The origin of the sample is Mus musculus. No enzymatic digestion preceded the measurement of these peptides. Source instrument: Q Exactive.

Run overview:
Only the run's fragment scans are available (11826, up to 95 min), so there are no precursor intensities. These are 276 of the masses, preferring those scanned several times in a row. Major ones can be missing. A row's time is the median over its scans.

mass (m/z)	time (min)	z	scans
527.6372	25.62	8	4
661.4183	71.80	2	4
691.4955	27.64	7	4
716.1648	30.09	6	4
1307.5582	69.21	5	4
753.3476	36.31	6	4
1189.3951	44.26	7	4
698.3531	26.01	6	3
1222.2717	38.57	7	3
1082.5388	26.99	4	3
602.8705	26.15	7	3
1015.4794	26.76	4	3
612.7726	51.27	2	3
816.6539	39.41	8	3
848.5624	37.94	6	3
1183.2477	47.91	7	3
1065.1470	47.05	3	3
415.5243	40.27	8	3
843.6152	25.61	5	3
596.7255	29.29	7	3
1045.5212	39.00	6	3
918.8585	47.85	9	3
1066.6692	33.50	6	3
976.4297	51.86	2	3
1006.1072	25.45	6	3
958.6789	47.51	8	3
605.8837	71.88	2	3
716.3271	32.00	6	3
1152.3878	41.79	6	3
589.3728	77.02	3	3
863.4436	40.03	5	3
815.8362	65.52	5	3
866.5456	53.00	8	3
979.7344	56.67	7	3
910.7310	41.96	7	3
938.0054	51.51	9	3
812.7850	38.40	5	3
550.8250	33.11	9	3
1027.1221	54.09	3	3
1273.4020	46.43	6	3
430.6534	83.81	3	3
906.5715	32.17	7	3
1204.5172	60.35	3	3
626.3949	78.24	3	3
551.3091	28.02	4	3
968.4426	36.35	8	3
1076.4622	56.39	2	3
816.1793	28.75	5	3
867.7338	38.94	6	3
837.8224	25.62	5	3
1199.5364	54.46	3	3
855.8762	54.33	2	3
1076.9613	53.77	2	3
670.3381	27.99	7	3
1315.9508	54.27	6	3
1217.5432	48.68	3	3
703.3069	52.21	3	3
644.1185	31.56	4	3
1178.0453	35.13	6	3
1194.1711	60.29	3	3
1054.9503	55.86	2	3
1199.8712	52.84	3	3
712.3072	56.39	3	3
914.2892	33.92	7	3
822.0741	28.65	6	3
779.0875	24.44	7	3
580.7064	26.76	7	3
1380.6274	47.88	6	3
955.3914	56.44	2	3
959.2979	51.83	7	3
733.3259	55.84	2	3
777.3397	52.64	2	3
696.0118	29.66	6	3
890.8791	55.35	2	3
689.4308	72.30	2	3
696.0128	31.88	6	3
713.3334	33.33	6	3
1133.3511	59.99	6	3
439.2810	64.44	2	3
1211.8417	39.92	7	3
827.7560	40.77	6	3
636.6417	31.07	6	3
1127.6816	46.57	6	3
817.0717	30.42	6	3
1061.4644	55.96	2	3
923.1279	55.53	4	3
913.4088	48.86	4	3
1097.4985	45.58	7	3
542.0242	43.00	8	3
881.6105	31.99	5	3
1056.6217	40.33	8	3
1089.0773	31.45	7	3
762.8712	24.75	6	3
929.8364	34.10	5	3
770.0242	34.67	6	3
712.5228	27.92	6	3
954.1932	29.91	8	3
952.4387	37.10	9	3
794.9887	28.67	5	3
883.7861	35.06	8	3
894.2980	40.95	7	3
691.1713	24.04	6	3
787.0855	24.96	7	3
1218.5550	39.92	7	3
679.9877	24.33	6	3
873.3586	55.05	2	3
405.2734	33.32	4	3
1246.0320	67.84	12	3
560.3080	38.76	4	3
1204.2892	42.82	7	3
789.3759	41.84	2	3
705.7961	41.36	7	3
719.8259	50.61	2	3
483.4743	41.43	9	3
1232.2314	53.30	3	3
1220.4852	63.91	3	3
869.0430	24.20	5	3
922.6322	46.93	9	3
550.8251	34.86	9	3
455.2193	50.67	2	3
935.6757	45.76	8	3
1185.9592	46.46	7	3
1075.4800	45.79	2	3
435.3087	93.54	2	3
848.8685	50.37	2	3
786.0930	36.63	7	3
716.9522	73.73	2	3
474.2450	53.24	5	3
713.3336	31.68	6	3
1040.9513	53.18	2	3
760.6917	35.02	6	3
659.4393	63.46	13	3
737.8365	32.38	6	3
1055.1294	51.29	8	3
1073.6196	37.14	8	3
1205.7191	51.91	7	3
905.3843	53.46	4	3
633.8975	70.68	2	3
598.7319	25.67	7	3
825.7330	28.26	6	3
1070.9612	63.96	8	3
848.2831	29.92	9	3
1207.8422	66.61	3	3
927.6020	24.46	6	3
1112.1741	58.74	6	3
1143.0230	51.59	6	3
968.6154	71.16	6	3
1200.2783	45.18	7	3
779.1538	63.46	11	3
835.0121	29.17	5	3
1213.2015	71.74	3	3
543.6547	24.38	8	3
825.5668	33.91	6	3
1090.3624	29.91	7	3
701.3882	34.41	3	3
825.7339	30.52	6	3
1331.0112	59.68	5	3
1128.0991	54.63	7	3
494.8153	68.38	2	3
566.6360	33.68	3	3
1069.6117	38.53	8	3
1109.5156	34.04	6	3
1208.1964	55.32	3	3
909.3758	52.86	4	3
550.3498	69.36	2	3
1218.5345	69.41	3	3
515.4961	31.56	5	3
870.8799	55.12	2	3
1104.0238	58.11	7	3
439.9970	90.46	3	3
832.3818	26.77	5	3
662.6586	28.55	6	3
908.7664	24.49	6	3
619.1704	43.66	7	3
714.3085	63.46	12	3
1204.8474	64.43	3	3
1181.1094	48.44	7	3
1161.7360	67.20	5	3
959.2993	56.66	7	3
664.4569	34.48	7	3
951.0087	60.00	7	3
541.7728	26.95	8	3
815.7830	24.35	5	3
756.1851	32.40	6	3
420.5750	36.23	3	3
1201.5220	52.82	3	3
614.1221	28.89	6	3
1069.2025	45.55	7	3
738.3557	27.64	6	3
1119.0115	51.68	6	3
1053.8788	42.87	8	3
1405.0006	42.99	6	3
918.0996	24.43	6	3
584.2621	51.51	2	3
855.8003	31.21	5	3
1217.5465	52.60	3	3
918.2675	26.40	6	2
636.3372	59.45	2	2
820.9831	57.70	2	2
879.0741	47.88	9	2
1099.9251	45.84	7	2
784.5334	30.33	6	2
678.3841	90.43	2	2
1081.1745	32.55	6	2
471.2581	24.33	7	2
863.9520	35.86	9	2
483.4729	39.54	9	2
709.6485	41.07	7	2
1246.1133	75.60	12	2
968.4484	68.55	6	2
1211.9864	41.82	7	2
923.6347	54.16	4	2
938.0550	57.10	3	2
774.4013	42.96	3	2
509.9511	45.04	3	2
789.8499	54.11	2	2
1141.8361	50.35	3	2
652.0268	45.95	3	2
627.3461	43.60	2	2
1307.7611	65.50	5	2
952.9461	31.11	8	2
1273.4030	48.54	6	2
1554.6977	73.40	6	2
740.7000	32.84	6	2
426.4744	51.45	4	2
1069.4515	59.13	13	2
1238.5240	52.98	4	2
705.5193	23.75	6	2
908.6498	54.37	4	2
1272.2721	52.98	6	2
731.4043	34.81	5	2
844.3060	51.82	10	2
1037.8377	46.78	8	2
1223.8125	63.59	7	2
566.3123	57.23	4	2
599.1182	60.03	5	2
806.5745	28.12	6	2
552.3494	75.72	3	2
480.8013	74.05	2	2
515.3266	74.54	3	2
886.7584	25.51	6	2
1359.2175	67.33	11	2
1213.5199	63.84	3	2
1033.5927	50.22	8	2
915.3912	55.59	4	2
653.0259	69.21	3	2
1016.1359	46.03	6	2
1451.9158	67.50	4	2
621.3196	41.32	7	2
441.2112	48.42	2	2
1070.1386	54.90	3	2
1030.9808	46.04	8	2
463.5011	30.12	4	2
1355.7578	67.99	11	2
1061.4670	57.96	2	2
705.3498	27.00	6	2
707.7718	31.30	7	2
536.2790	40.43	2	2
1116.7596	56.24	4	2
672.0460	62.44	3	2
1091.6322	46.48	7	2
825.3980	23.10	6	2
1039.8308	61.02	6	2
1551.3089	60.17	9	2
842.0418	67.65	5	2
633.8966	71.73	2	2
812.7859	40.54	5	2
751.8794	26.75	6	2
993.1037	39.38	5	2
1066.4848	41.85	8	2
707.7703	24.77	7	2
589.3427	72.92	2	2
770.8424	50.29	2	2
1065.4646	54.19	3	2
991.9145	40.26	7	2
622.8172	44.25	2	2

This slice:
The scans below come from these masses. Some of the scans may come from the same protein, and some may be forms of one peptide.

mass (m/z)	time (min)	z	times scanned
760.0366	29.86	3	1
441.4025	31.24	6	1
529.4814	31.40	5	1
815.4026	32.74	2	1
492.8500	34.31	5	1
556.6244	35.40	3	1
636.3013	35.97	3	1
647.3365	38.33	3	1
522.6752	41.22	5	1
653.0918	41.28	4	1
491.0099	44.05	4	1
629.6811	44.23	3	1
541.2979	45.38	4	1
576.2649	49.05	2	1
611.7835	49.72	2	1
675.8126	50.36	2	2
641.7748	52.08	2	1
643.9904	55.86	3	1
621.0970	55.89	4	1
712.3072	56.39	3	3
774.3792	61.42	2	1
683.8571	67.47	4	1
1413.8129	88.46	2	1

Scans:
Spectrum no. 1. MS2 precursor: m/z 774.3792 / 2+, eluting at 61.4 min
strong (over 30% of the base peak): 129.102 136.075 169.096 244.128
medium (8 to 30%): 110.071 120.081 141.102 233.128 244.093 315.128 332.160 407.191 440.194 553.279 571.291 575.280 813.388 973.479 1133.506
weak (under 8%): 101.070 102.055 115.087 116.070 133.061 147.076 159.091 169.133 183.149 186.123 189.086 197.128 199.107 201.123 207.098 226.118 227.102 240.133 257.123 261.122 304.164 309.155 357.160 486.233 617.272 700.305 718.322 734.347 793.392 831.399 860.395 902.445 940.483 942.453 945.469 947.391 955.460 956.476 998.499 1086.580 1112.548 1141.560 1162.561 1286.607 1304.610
Hits:
#1 AAPYPGAMTIPAYPAG, probability 90%
Source protein: Galectin-4 (Lgals4, Q8K419)
Peak identities: a2 115.087; imm. Y 136.075; y2 147.076; y3-H2O 226.118; b3 240.133; y3 244.128; APY internal 332.160; PGAM internal 357.160; y4 407.191; PYPGA internal 486.233; PGAMTI internal 571.291; y6 575.280; PYPGAM internal 617.272; b9 860.395; y9-H2O 902.445; b10-H2O 955.460; b10 973.479; b12 1141.560

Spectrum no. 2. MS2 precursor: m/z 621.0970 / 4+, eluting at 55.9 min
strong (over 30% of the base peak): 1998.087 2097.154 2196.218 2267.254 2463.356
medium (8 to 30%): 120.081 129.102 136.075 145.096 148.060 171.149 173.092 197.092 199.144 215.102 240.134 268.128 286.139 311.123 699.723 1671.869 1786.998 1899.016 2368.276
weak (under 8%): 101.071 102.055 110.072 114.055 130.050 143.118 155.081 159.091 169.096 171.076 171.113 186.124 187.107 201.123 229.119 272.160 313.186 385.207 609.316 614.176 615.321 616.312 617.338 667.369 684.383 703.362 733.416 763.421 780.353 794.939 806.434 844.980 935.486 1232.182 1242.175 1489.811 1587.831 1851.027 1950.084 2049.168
Hits:
#1 [+42.0106]-ATAVVVNIGKKLYEGKTKEVYE, probability 90%
Source protein: Bifunctional phosphoribosylaminoimidazole carboxylase/phosphoribosylaminoimidazole succinocarboxamide synthetase (Paics, Q9DCL9)
Peak identities: imm. E 102.055; b1 114.055; y1-H2O 130.050; imm. Y 136.075; AV-CO internal 143.118; TA-CO internal 145.096; y1 148.060; TA-H2O internal 155.081; AV internal 171.113; VV-CO internal 171.149; TA internal 173.092; GK internal 186.124; a2 187.107; b2-H2O 197.092; VV internal 199.144; EV-CO internal 201.123; b2 215.102; EV internal 229.119; b3-H2O 268.128; TAV internal 272.160; b3 286.139; y2 311.123; VVN internal 313.186; b4 385.207; y18^3 699.723; y8-H2O 935.486; y16 1899.016; y17 1998.087; y18 2097.154; y19 2196.218; y20 2267.254

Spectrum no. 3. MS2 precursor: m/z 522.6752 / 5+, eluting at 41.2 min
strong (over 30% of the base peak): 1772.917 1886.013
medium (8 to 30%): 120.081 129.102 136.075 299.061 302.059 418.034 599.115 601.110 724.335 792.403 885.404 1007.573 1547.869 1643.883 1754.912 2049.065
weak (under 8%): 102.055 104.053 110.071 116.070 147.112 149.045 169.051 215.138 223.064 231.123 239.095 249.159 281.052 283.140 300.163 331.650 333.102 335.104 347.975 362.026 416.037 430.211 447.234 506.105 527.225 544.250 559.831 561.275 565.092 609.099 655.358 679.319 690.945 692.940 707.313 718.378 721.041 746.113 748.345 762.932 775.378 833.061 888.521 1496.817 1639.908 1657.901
Hits:
#1 KGNFNYIEFTRILKHGAKDKDD, probability 90%
Source protein: Myosin regulatory light chain 12B (Myl12b, Q3THE2)
Peak identities: imm. E 102.055; imm. H 110.071; imm. F 120.081; imm. Y 136.075; b3-NH3 283.140; b3 300.163; b4-NH3 430.211; b4 447.234; b5-NH3 544.250; b5 561.275; b6-NH3 707.313; b6 724.335; y7 748.345; y8 885.404; y13 1496.817; y14 1643.883; y15-H2O 1754.912; y15 1772.917; y16 1886.013; y17 2049.065

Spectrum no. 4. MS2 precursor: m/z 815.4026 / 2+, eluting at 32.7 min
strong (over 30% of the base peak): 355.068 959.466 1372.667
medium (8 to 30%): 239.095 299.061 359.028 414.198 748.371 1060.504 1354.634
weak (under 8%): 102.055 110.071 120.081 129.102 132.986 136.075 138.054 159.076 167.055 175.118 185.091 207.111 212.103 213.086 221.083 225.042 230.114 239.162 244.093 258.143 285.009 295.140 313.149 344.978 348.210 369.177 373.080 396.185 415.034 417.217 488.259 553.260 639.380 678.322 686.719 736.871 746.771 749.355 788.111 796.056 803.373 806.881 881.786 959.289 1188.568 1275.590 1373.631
Hits:
#1 TGVPSQTPNPYANQR, probability 99%
Source protein: Mucin-13 (Muc13, P19467)
Peak identities: imm. Y 136.075; b2 159.076; y1 175.118; PS internal 185.091; PN internal 212.103; QT internal 230.114; b3 258.143; PSQ-H2O internal 295.140; PSQ internal 313.149; PSQT internal 414.198; y3 417.217; y4 488.259; b6-NH3 553.260; y12-NH3^2 678.322; y6 748.371; precursor-NH3^2 806.881; y8 959.466; y9 1060.504; y10 1188.568; y11 1275.590; y12-H2O 1354.634; y12 1372.667

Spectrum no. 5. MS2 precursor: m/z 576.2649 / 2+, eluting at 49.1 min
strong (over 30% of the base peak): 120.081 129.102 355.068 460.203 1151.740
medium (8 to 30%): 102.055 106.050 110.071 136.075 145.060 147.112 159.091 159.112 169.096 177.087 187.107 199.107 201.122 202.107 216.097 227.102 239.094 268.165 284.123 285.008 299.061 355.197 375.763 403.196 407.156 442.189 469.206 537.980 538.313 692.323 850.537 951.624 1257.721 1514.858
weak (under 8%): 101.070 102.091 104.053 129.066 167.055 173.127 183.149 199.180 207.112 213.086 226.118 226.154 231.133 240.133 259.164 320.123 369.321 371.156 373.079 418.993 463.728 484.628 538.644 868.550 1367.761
Hits:
#1 VSVSFGDPEGAS, probability 65%
#2 VSVSFGDPEGSA, probability 25%
Source protein: Alpha-defensin 24 (Defa24, Q5G865), if the peptide is right
Peak identities (top candidate): imm. E 102.055; y1 106.050; imm. F 120.081; a2 159.112; b2-H2O 169.096; y2 177.087; b2 187.107; y3-H2O 216.097; b3-H2O 268.165; PEG internal 284.123; FGD internal 320.123; b4-H2O 355.197; SFGD internal 407.156; y5-H2O 442.189; y5 460.203; b7 692.323

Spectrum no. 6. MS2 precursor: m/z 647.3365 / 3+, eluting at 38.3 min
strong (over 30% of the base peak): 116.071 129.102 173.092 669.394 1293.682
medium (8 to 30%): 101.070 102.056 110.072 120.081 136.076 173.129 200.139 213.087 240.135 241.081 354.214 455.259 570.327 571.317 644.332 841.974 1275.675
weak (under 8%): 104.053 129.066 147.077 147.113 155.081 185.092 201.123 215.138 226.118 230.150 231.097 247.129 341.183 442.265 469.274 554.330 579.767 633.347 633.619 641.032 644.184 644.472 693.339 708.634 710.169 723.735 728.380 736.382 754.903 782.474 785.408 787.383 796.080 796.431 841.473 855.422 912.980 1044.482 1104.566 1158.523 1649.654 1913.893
Hits:
#1 AKEIESEEQNLVTKGPAP, probability 99%
Source protein: Delta(14)-sterol reductase LBR (Lbr, Q3U9G9)
Peak identities: imm. Q 101.070; imm. E 102.056; y1 116.071; b2 200.139; GPA internal 226.118; y4 341.183; KGPA internal 354.214; b4 442.265; QNLV internal 455.259; y5 469.274; y6 570.327; b5 571.317; b10^2 579.767; y7 669.394; b13^2 736.382; y8 782.474; b7 787.383; b17^2 912.980; b9 1044.482; b10 1158.523

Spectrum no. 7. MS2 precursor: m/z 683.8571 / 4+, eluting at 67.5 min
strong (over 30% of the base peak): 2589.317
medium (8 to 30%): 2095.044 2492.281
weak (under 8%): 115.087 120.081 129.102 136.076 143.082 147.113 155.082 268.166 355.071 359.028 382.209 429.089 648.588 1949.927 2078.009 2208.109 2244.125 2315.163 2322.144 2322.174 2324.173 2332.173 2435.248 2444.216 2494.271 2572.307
Hits: unassigned

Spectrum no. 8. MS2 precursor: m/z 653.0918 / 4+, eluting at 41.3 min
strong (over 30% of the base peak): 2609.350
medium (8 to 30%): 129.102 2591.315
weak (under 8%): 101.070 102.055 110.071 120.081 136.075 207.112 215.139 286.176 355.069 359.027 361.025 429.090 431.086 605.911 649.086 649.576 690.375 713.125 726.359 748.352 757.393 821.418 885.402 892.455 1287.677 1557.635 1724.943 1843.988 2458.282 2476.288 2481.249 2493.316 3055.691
Hits:
#1 KGNFNYIEFTRILKHGAKDKDD, probability 60%
#2 none of these, probability 40%
Source protein: Myosin regulatory light chain 12B (Myl12b, Q3THE2), if the peptide is right
Peak identities: imm. E 102.055; imm. H 110.071; imm. F 120.081; imm. Y 136.075; y7 748.352; y8 885.402; b14 1724.943; b15-H2O 1843.988; b21-H2O 2458.282; b21 2476.288; y21 2481.249; precursor 2609.350

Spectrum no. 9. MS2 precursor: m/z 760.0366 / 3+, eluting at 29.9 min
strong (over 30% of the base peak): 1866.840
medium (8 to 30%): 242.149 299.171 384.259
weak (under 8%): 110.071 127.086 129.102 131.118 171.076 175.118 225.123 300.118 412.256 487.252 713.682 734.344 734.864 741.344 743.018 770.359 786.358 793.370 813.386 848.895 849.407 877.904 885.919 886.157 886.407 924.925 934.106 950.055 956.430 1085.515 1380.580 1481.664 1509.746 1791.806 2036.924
Hits:
#1 IQGLADIYIFSEDTTYKWD, probability 60%
#2 none of these, probability 40%
Source protein: Inositol polyphosphate 1-phosphatase (Inpp1, P49442), if the peptide is right
Peak identities: b2-NH3 225.123; b2 242.149; b3 299.171; a4 384.259; b4 412.256; y6 813.386; y15-H2O^2 924.925; y15 1866.840; y17 2036.924

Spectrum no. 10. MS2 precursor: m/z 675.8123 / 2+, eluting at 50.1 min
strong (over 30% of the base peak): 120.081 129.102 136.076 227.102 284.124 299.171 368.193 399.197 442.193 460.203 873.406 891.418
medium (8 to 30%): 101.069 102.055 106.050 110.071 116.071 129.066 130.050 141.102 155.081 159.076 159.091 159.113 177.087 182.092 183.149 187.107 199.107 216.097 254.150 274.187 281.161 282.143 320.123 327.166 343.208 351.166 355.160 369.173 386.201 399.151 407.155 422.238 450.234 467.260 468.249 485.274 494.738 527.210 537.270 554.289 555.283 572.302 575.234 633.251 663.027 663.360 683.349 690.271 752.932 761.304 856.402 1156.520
Hits:
#1 QAVSVSFGDPEGAS, probability 80%
#2 QAVSVSFGDPEGSA, probability 15%
Source protein: Alpha-defensin 24 (Defa24, Q5G865), if the peptide is right
Peak identities (top candidate): a1 101.069; imm. E 102.055; y1 106.050; imm. F 120.081; GA internal 129.066; y2-H2O 159.076; VS-CO internal 159.113; y2 177.087; b2-H2O 182.092; VS internal 187.107; PE-CO internal 199.107; y3-H2O 216.097; PE internal 227.102; b3-H2O 281.161; b3-NH3 282.143; PEG internal 284.124; b3 299.171; FGD internal 320.123; PEGA internal 355.160; b4-H2O 368.193; b4-NH3 369.173; b4 386.201; GDPE internal 399.151; SFGD internal 407.155; y5-H2O 442.193; y5 460.203; b5-H2O 467.260; b5-NH3 468.249; b5 485.274; b6-H2O 554.289; b6-NH3 555.283; b6 572.302; y6 575.234; y8-H2O 761.304; b9-H2O 873.406; b9 891.418; b12-H2O 1156.520

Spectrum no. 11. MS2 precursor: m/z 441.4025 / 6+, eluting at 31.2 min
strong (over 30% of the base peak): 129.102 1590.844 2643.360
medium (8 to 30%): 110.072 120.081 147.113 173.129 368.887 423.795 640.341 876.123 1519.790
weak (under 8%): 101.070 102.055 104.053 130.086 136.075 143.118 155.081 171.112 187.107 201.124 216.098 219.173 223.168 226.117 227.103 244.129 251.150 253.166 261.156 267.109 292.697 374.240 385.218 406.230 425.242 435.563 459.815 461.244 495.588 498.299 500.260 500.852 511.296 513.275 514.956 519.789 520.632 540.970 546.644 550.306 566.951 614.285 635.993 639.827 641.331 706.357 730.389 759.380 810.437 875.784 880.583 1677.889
Hits:
#1 LRDNDKTRFMGKGVSQAVEHINK, probability 99%
Source protein: Alpha-enolase (Eno1, P17182)
Peak identities: imm. Q 101.070; imm. E 102.055; imm. M 104.053; imm. H 110.072; imm. F 120.081; y1-H2O 129.102; y1-NH3 130.086; y1 147.113; y2-NH3 244.129; b2-NH3 253.166; y2 261.156; y3 374.240; b3 385.218; y8-NH3^2 461.244; b8^2 500.260; y4 511.296; y9^2 513.275; b5 614.285; y5 640.341; y7 810.437; b13 1519.790; precursor 2643.360

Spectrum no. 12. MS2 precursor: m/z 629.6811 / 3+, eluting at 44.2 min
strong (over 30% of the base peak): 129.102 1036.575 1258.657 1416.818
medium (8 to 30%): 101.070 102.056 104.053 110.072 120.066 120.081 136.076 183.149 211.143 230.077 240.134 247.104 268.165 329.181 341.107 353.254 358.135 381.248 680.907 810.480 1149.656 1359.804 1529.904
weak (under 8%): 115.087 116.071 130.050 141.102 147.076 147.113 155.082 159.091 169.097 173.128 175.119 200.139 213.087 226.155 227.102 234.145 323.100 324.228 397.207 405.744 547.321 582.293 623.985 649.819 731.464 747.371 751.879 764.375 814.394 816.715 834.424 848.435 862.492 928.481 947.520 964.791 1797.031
Hits:
#1 DNQLGPLLPEPKQKPAAA, probability 90%
Source protein: Proline-rich acidic protein 1 (Prap1, Q80XD8)
Peak identities: imm. Q 101.070; imm. E 102.056; PA-CO internal 141.102; GP internal 155.082; PA internal 169.097; PL-CO internal 183.149; PL internal 211.143; PK internal 226.155; PE internal 227.102; b2 230.077; PAA internal 240.134; LGP internal 268.165; PLL internal 324.228; y4 329.181; b3-NH3 341.107; b3 358.135; LGPL internal 381.248; y8^2 405.744; y8 810.480; y10 1036.575; y11 1149.656; y13 1359.804; y14 1416.818; y15 1529.904

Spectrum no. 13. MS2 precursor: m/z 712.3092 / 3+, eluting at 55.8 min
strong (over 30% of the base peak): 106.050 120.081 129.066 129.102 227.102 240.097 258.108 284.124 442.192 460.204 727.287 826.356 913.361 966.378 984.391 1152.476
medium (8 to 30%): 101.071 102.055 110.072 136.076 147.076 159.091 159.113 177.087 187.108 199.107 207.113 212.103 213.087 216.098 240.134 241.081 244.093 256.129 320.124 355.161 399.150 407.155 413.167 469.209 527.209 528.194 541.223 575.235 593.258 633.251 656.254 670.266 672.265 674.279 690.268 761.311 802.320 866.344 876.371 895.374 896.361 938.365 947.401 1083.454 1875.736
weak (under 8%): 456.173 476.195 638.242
Hits:
#1 EQPGEEDQAVSVSFGDPEGAS, probability 85%
#2 EQPGEEDQAVSVSFGDPEGSA, probability 15%
Source protein: Alpha-defensin 24 (Defa24, Q5G865)
Peak identities (top candidate): imm. Q 101.071; a1 102.055; y1 106.050; imm. F 120.081; GA internal 129.066; VS-CO internal 159.113; y2 177.087; VS internal 187.108; PE-CO internal 199.107; DP internal 213.087; y3-H2O 216.098; PE internal 227.102; b2-H2O 240.097; b2-NH3 241.081; DQ internal 244.093; b2 258.108; PGE internal 284.124; FGD internal 320.124; b3 355.161; GDPE internal 399.150; SFGD internal 407.155; PGEE internal 413.167; y5-H2O 442.192; y5 460.204; PGEED internal 528.194; b5 541.223; y6 575.235; PGEEDQ internal 656.254; b6 670.266; y8-H2O 761.311; y9 866.344; b8 913.361; y10-H2O 947.401; b9-H2O 966.378; b9 984.391; b10 1083.454; b11-H2O 1152.476

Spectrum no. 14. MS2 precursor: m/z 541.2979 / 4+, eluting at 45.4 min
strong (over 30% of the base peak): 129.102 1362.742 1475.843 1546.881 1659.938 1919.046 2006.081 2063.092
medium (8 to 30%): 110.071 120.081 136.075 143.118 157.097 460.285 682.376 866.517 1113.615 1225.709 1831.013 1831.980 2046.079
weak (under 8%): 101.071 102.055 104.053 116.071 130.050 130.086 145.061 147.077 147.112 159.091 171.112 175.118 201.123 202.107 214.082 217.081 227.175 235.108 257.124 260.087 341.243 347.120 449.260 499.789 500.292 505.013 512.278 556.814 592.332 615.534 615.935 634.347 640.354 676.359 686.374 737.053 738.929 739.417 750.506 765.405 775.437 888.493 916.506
Hits:
#1 VGSSGDIALHLNPRIGDSVVR, probability 99%
Source protein: Galectin-4 (Lgals4, Q8K419)
Peak identities: imm. H 110.071; a2 129.102; IG-CO internal 143.118; GS internal 145.061; b2 157.097; IG internal 171.112; y1 175.118; SGD internal 260.087; SSGD internal 347.120; y4 460.285; y9^2 499.789; y10^2 556.814; y16^3 592.332; y18^3 640.354; y17^2 916.506; y11 1225.709; y12 1362.742; y13 1475.843; y14 1546.881; y15 1659.938; y17 1831.980; y18 1919.046; y19 2006.081; y20-NH3 2046.079; y20 2063.092

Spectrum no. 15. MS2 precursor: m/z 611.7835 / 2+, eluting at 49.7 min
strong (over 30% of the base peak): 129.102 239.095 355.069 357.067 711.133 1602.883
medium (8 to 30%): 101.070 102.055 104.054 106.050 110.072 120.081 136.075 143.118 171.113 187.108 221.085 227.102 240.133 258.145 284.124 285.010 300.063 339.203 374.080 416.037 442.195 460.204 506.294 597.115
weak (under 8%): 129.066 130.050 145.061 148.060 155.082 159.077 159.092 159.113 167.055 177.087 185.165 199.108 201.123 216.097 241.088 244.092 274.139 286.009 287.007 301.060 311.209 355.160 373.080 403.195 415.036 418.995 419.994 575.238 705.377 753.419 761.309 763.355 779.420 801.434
Against scan 13, this peptide measures about 912.35 Da lighter. The peaks in common include that scan's y1, y2, y5 and y6.
Hits:
#1 AVSVSFGDPEGAS, probability 85%
#2 AVSVSFGDPEGSA, probability 15%
Source protein: Alpha-defensin 24 (Defa24, Q5G865)
Peak identities (top candidate): imm. E 102.055; y1 106.050; imm. F 120.081; a2 143.118; y2-H2O 159.077; b2 171.113; y2 177.087; y3-H2O 216.097; b3-H2O 240.133; b3 258.145; SVS internal 274.139; PEG internal 284.124; b4-H2O 339.203; PEGA internal 355.160; y5-H2O 442.195; y5 460.204; y6 575.238; y8-H2O 761.309; b8 763.355

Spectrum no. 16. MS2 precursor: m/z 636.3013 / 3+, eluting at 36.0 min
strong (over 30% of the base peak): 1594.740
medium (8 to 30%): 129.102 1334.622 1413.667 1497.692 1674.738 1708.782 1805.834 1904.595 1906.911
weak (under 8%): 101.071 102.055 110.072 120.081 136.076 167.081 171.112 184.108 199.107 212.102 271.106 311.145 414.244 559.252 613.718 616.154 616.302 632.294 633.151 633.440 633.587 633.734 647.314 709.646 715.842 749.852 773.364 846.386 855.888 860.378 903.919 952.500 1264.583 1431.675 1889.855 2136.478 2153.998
Hits:
#1 TPNPYANQRSMPRPDY, probability 90%
Source protein: Mucin-13 (Muc13, P19467)
Peak identities: imm. Q 101.071; imm. Y 136.076; a2 171.112; PN-CO internal 184.108; b2 199.107; PN internal 212.102; y10^2 632.294; y5 647.314; y14-NH3^2 846.386; y11 1334.622; y12 1497.692; y13 1594.740; y14 1708.782; y15 1805.834

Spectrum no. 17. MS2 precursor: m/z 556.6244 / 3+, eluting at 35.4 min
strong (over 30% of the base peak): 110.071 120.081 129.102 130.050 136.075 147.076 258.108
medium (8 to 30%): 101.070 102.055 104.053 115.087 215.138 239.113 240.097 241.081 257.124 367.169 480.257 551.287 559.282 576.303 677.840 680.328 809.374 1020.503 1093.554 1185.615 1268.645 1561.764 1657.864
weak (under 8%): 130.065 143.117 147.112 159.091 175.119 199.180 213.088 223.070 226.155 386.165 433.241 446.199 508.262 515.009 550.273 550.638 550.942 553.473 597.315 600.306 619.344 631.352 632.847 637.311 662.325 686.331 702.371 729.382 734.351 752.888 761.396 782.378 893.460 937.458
Hits:
#1 HTQLAEEKTLLQEQ, probability 99%
Source protein: Myosin-11 (Myh11, O08638)
Peak identities: imm. Q 101.070; imm. E 102.055; imm. H 110.071; y1-NH3 130.050; y1 147.076; TL internal 215.138; b2 239.113; y2-H2O 258.108; b3 367.169; y3-H2O 386.165; b4 480.257; y9-H2O^2 550.273; precursor-NH3^3 550.942; b5 551.287; y9^2 559.282; b10^2 576.303; b11^2 632.847; b6-H2O 662.325; b6 680.328; b13-NH3^2 752.888; b13^2 761.396; b7 809.374; b8 937.458; b9-H2O 1020.503

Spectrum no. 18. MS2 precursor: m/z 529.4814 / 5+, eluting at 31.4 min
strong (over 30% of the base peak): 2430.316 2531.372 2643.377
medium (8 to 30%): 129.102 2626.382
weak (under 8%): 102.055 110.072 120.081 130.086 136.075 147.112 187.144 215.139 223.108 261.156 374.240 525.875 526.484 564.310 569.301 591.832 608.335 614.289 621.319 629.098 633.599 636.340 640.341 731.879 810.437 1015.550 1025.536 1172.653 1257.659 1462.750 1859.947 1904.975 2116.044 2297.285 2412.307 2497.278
The same neutral mass as scan 11, at another charge and at about the same time. Recurring here: that scan's b5, y1, y2, y3 and y5.
Hits:
#1 LRDNDKTRFMGKGVSQAVEHINK, probability 90%
Source protein: Alpha-enolase (Eno1, P17182)
Peak identities: imm. E 102.055; imm. H 110.072; imm. F 120.081; y1-H2O 129.102; y1-NH3 130.086; y1 147.112; y2 261.156; y3 374.240; precursor-H2O^5 525.875; b15^3 569.301; b5 614.289; y5 640.341; b12^2 731.879; y18^2 1015.550; y9 1025.536; b12 1462.750; b17 1904.975; b19-NH3 2116.044; b22 2497.278; precursor 2643.377

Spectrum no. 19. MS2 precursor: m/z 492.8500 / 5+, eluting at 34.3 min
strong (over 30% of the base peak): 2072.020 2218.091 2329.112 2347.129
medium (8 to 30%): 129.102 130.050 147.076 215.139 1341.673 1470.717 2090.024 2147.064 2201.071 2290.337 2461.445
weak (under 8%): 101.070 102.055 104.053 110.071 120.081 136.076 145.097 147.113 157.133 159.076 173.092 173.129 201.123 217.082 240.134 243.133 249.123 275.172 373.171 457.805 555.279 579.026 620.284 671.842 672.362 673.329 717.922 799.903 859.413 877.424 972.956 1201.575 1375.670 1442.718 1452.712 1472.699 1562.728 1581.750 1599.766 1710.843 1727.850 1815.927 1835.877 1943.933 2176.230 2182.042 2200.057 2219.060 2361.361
Hits:
#1 LEALSVREAREEAEEKSEEKQ, probability 90%
Source protein: Ran-specific GTPase-activating protein (Ranbp1, P34022)
Peak identities: imm. Q 101.070; imm. E 102.055; y1-NH3 130.050; y1 147.076; LS-CO internal 173.129; LS internal 201.123; a2 215.139; SE internal 217.082; b2 243.133; y2 275.172; y5 620.284; y7-H2O 859.413; y7 877.424; y13 1562.728; y18 2147.064; y19-NH3 2201.071; y19 2218.091; y20-H2O 2329.112; y20 2347.129

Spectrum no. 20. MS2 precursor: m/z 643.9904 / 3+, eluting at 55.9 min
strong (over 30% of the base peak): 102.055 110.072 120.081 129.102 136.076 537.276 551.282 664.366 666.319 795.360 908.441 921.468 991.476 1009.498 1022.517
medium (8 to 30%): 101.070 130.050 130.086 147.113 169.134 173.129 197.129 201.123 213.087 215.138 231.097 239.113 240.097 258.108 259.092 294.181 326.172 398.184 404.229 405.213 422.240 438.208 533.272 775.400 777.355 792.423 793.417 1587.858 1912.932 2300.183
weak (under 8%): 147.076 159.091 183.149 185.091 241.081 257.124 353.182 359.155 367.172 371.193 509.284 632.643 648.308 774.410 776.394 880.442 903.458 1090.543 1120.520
Hits:
#1 HTQAVEELTEQLEQFK, probability 99%
Source protein: Myosin-11 (Myh11, O08638)
Peak identities: imm. Q 101.070; imm. E 102.055; imm. H 110.072; imm. F 120.081; y1-H2O 129.102; y1-NH3 130.086; y1 147.113; LT-H2O internal 197.129; TE-H2O internal 213.087; LT internal 215.138; TE internal 231.097; b2 239.113; EQ-H2O internal 240.097; EE-H2O internal 241.081; EQ internal 258.108; EE internal 259.092; y2 294.181; EQL-H2O internal 353.182; TEQ internal 359.155; b3 367.172; EQL internal 371.193; b7^2 398.184; y3-H2O 404.229; y3-NH3 405.213; y3 422.240; b4 438.208; a5 509.284; y4-H2O 533.272; b5 537.276; y4 551.282; b6-H2O 648.308; y5 664.366; b6 666.319; y6-H2O 774.410; y6-NH3 775.400; b7-H2O 777.355; y6 792.423; b7 795.360; y7-H2O 903.458; b8 908.441; y7 921.468; b9-H2O 991.476; b9 1009.498; y8 1022.517; b10-H2O 1120.520

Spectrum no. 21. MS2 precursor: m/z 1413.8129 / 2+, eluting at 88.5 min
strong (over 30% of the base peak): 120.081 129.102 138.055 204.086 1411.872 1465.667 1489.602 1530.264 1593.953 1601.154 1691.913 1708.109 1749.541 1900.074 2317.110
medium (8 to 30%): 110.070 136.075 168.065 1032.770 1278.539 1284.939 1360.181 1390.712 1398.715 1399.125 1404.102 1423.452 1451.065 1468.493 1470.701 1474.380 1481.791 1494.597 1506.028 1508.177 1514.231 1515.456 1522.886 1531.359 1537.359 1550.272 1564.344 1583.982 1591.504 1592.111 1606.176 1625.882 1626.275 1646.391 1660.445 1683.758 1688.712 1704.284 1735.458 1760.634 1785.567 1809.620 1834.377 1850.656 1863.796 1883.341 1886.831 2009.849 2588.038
Hits: unknown

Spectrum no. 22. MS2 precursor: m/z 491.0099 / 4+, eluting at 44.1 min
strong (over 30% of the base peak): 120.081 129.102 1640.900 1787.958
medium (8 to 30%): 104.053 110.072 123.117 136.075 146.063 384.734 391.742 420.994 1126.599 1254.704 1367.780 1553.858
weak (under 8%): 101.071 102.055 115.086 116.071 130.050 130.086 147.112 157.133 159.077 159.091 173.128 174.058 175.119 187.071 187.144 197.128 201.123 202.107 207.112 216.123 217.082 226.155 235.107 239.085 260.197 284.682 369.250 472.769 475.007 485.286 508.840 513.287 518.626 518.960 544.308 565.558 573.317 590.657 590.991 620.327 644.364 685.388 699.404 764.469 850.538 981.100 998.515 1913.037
Hits:
#1 [+42.0106]-MFSWLKKGGARGQRPEA, probability 90%
Source protein: EH domain-containing protein 2 (Ehd2, Q8BH64)
Peak identities: imm. Q 101.071; imm. E 102.055; imm. M 104.053; imm. F 120.081; a1 146.063; imm. W 159.091; b1 174.058; FS-CO internal 207.112; FS internal 235.107; y14^3 518.626; y10 998.515; y11 1126.599; y12 1254.704; y13 1367.780; y14 1553.858; y15 1640.900; y16 1787.958

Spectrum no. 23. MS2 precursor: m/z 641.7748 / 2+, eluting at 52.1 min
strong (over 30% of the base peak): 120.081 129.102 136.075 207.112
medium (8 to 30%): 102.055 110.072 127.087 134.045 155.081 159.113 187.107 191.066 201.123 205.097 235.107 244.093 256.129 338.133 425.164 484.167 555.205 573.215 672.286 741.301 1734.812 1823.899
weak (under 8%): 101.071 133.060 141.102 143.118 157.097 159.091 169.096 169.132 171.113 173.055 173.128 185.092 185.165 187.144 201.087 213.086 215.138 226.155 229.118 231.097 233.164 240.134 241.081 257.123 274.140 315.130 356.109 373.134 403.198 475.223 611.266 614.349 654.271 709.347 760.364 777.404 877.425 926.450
Hits:
#1 EEDQAVSVSFGD, probability 99%
Source protein: Alpha-defensin 24 (Defa24, Q5G865) (or a close relative)
Peak identities: imm. Q 101.071; a1 102.055; imm. F 120.081; y1 134.045; y2-H2O 173.055; y2 191.066; a2 231.097; b2-H2O 241.081; SVS-H2O internal 256.129; SVS internal 274.140; DQA internal 315.130; y3 338.133; b3-H2O 356.109; EDQ internal 373.134; y4 425.164; b4-H2O 484.167; b5-H2O 555.205; b5 573.215; y6 611.266; b6-H2O 654.271; b6 672.286; b7-H2O 741.301

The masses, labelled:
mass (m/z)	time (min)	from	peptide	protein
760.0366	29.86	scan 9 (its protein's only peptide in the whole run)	IQGLADIYIFSEDTTYKWD (uncertain)	Inpp1, if the peptide is right (rests on one peptide)
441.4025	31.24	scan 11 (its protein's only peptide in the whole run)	LRDNDKTRFMGKGVSQAVEHINK	Eno1 (rests on one peptide)
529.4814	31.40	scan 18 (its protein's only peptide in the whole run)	LRDNDKTRFMGKGVSQAVEHINK	Eno1 (rests on one peptide)
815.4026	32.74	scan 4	TGVPSQTPNPYANQR	Muc13
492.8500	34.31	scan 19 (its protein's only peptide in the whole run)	LEALSVREAREEAEEKSEEKQ	Ranbp1 (rests on one peptide)
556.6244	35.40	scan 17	HTQLAEEKTLLQEQ	Myh11
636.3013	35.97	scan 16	TPNPYANQRSMPRPDY	Muc13
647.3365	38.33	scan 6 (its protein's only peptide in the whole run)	AKEIESEEQNLVTKGPAP	Lbr (rests on one peptide)
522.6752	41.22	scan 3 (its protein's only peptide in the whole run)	KGNFNYIEFTRILKHGAKDKDD	Myl12b (rests on one peptide)
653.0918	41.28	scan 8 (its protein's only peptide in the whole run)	KGNFNYIEFTRILKHGAKDKDD (uncertain)	Myl12b, if the peptide is right (rests on one peptide)
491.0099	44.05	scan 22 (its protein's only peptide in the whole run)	[+42.0106]-MFSWLKKGGARGQRPEA	Ehd2 (rests on one peptide)
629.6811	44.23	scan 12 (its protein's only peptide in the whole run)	DNQLGPLLPEPKQKPAAA	Prap1 (rests on one peptide)
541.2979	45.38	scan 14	VGSSGDIALHLNPRIGDSVVR	Lgals4
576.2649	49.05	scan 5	VSVSFGDPEGAS (uncertain)	Defa24, if the peptide is right
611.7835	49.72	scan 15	AVSVSFGDPEGAS	Defa24
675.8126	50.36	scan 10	QAVSVSFGDPEGAS (uncertain)	Defa24, if the peptide is right
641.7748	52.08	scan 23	EEDQAVSVSFGD	Defa24 (or a close relative)
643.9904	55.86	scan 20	HTQAVEELTEQLEQFK	Myh11
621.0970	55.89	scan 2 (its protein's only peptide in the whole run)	[+42.0106]-ATAVVVNIGKKLYEGKTKEVYE	Paics (rests on one peptide)
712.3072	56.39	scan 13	EQPGEEDQAVSVSFGDPEGAS	Defa24
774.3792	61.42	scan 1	AAPYPGAMTIPAYPAG	Lgals4
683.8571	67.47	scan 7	not assigned	-
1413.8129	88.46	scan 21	not assigned	-

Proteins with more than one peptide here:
- Scans 1 and 14: 2 peptides of Galectin-4 (Lgals4, Q8K419). These scans cover residues 156-171 and 231-251 of its 326 residues.
- Scans 4 and 16: 2 peptides of Mucin-13 (Muc13, P19467). These scans cover residues 552-573 of its 573 residues.
- Scans 13, 15 and 23: 3 peptides of Alpha-defensin 24 (Defa24, Q5G865). These scans cover residues 33-53 of its 93 residues. 1 of the peptides could also come from a close relative. Scans 5 and 10 may belong here too.
- Scans 17 and 20: 2 peptides of Myosin-11 (Myh11, O08638). These scans cover residues 882-895 and 1201-1216 of its 1972 residues.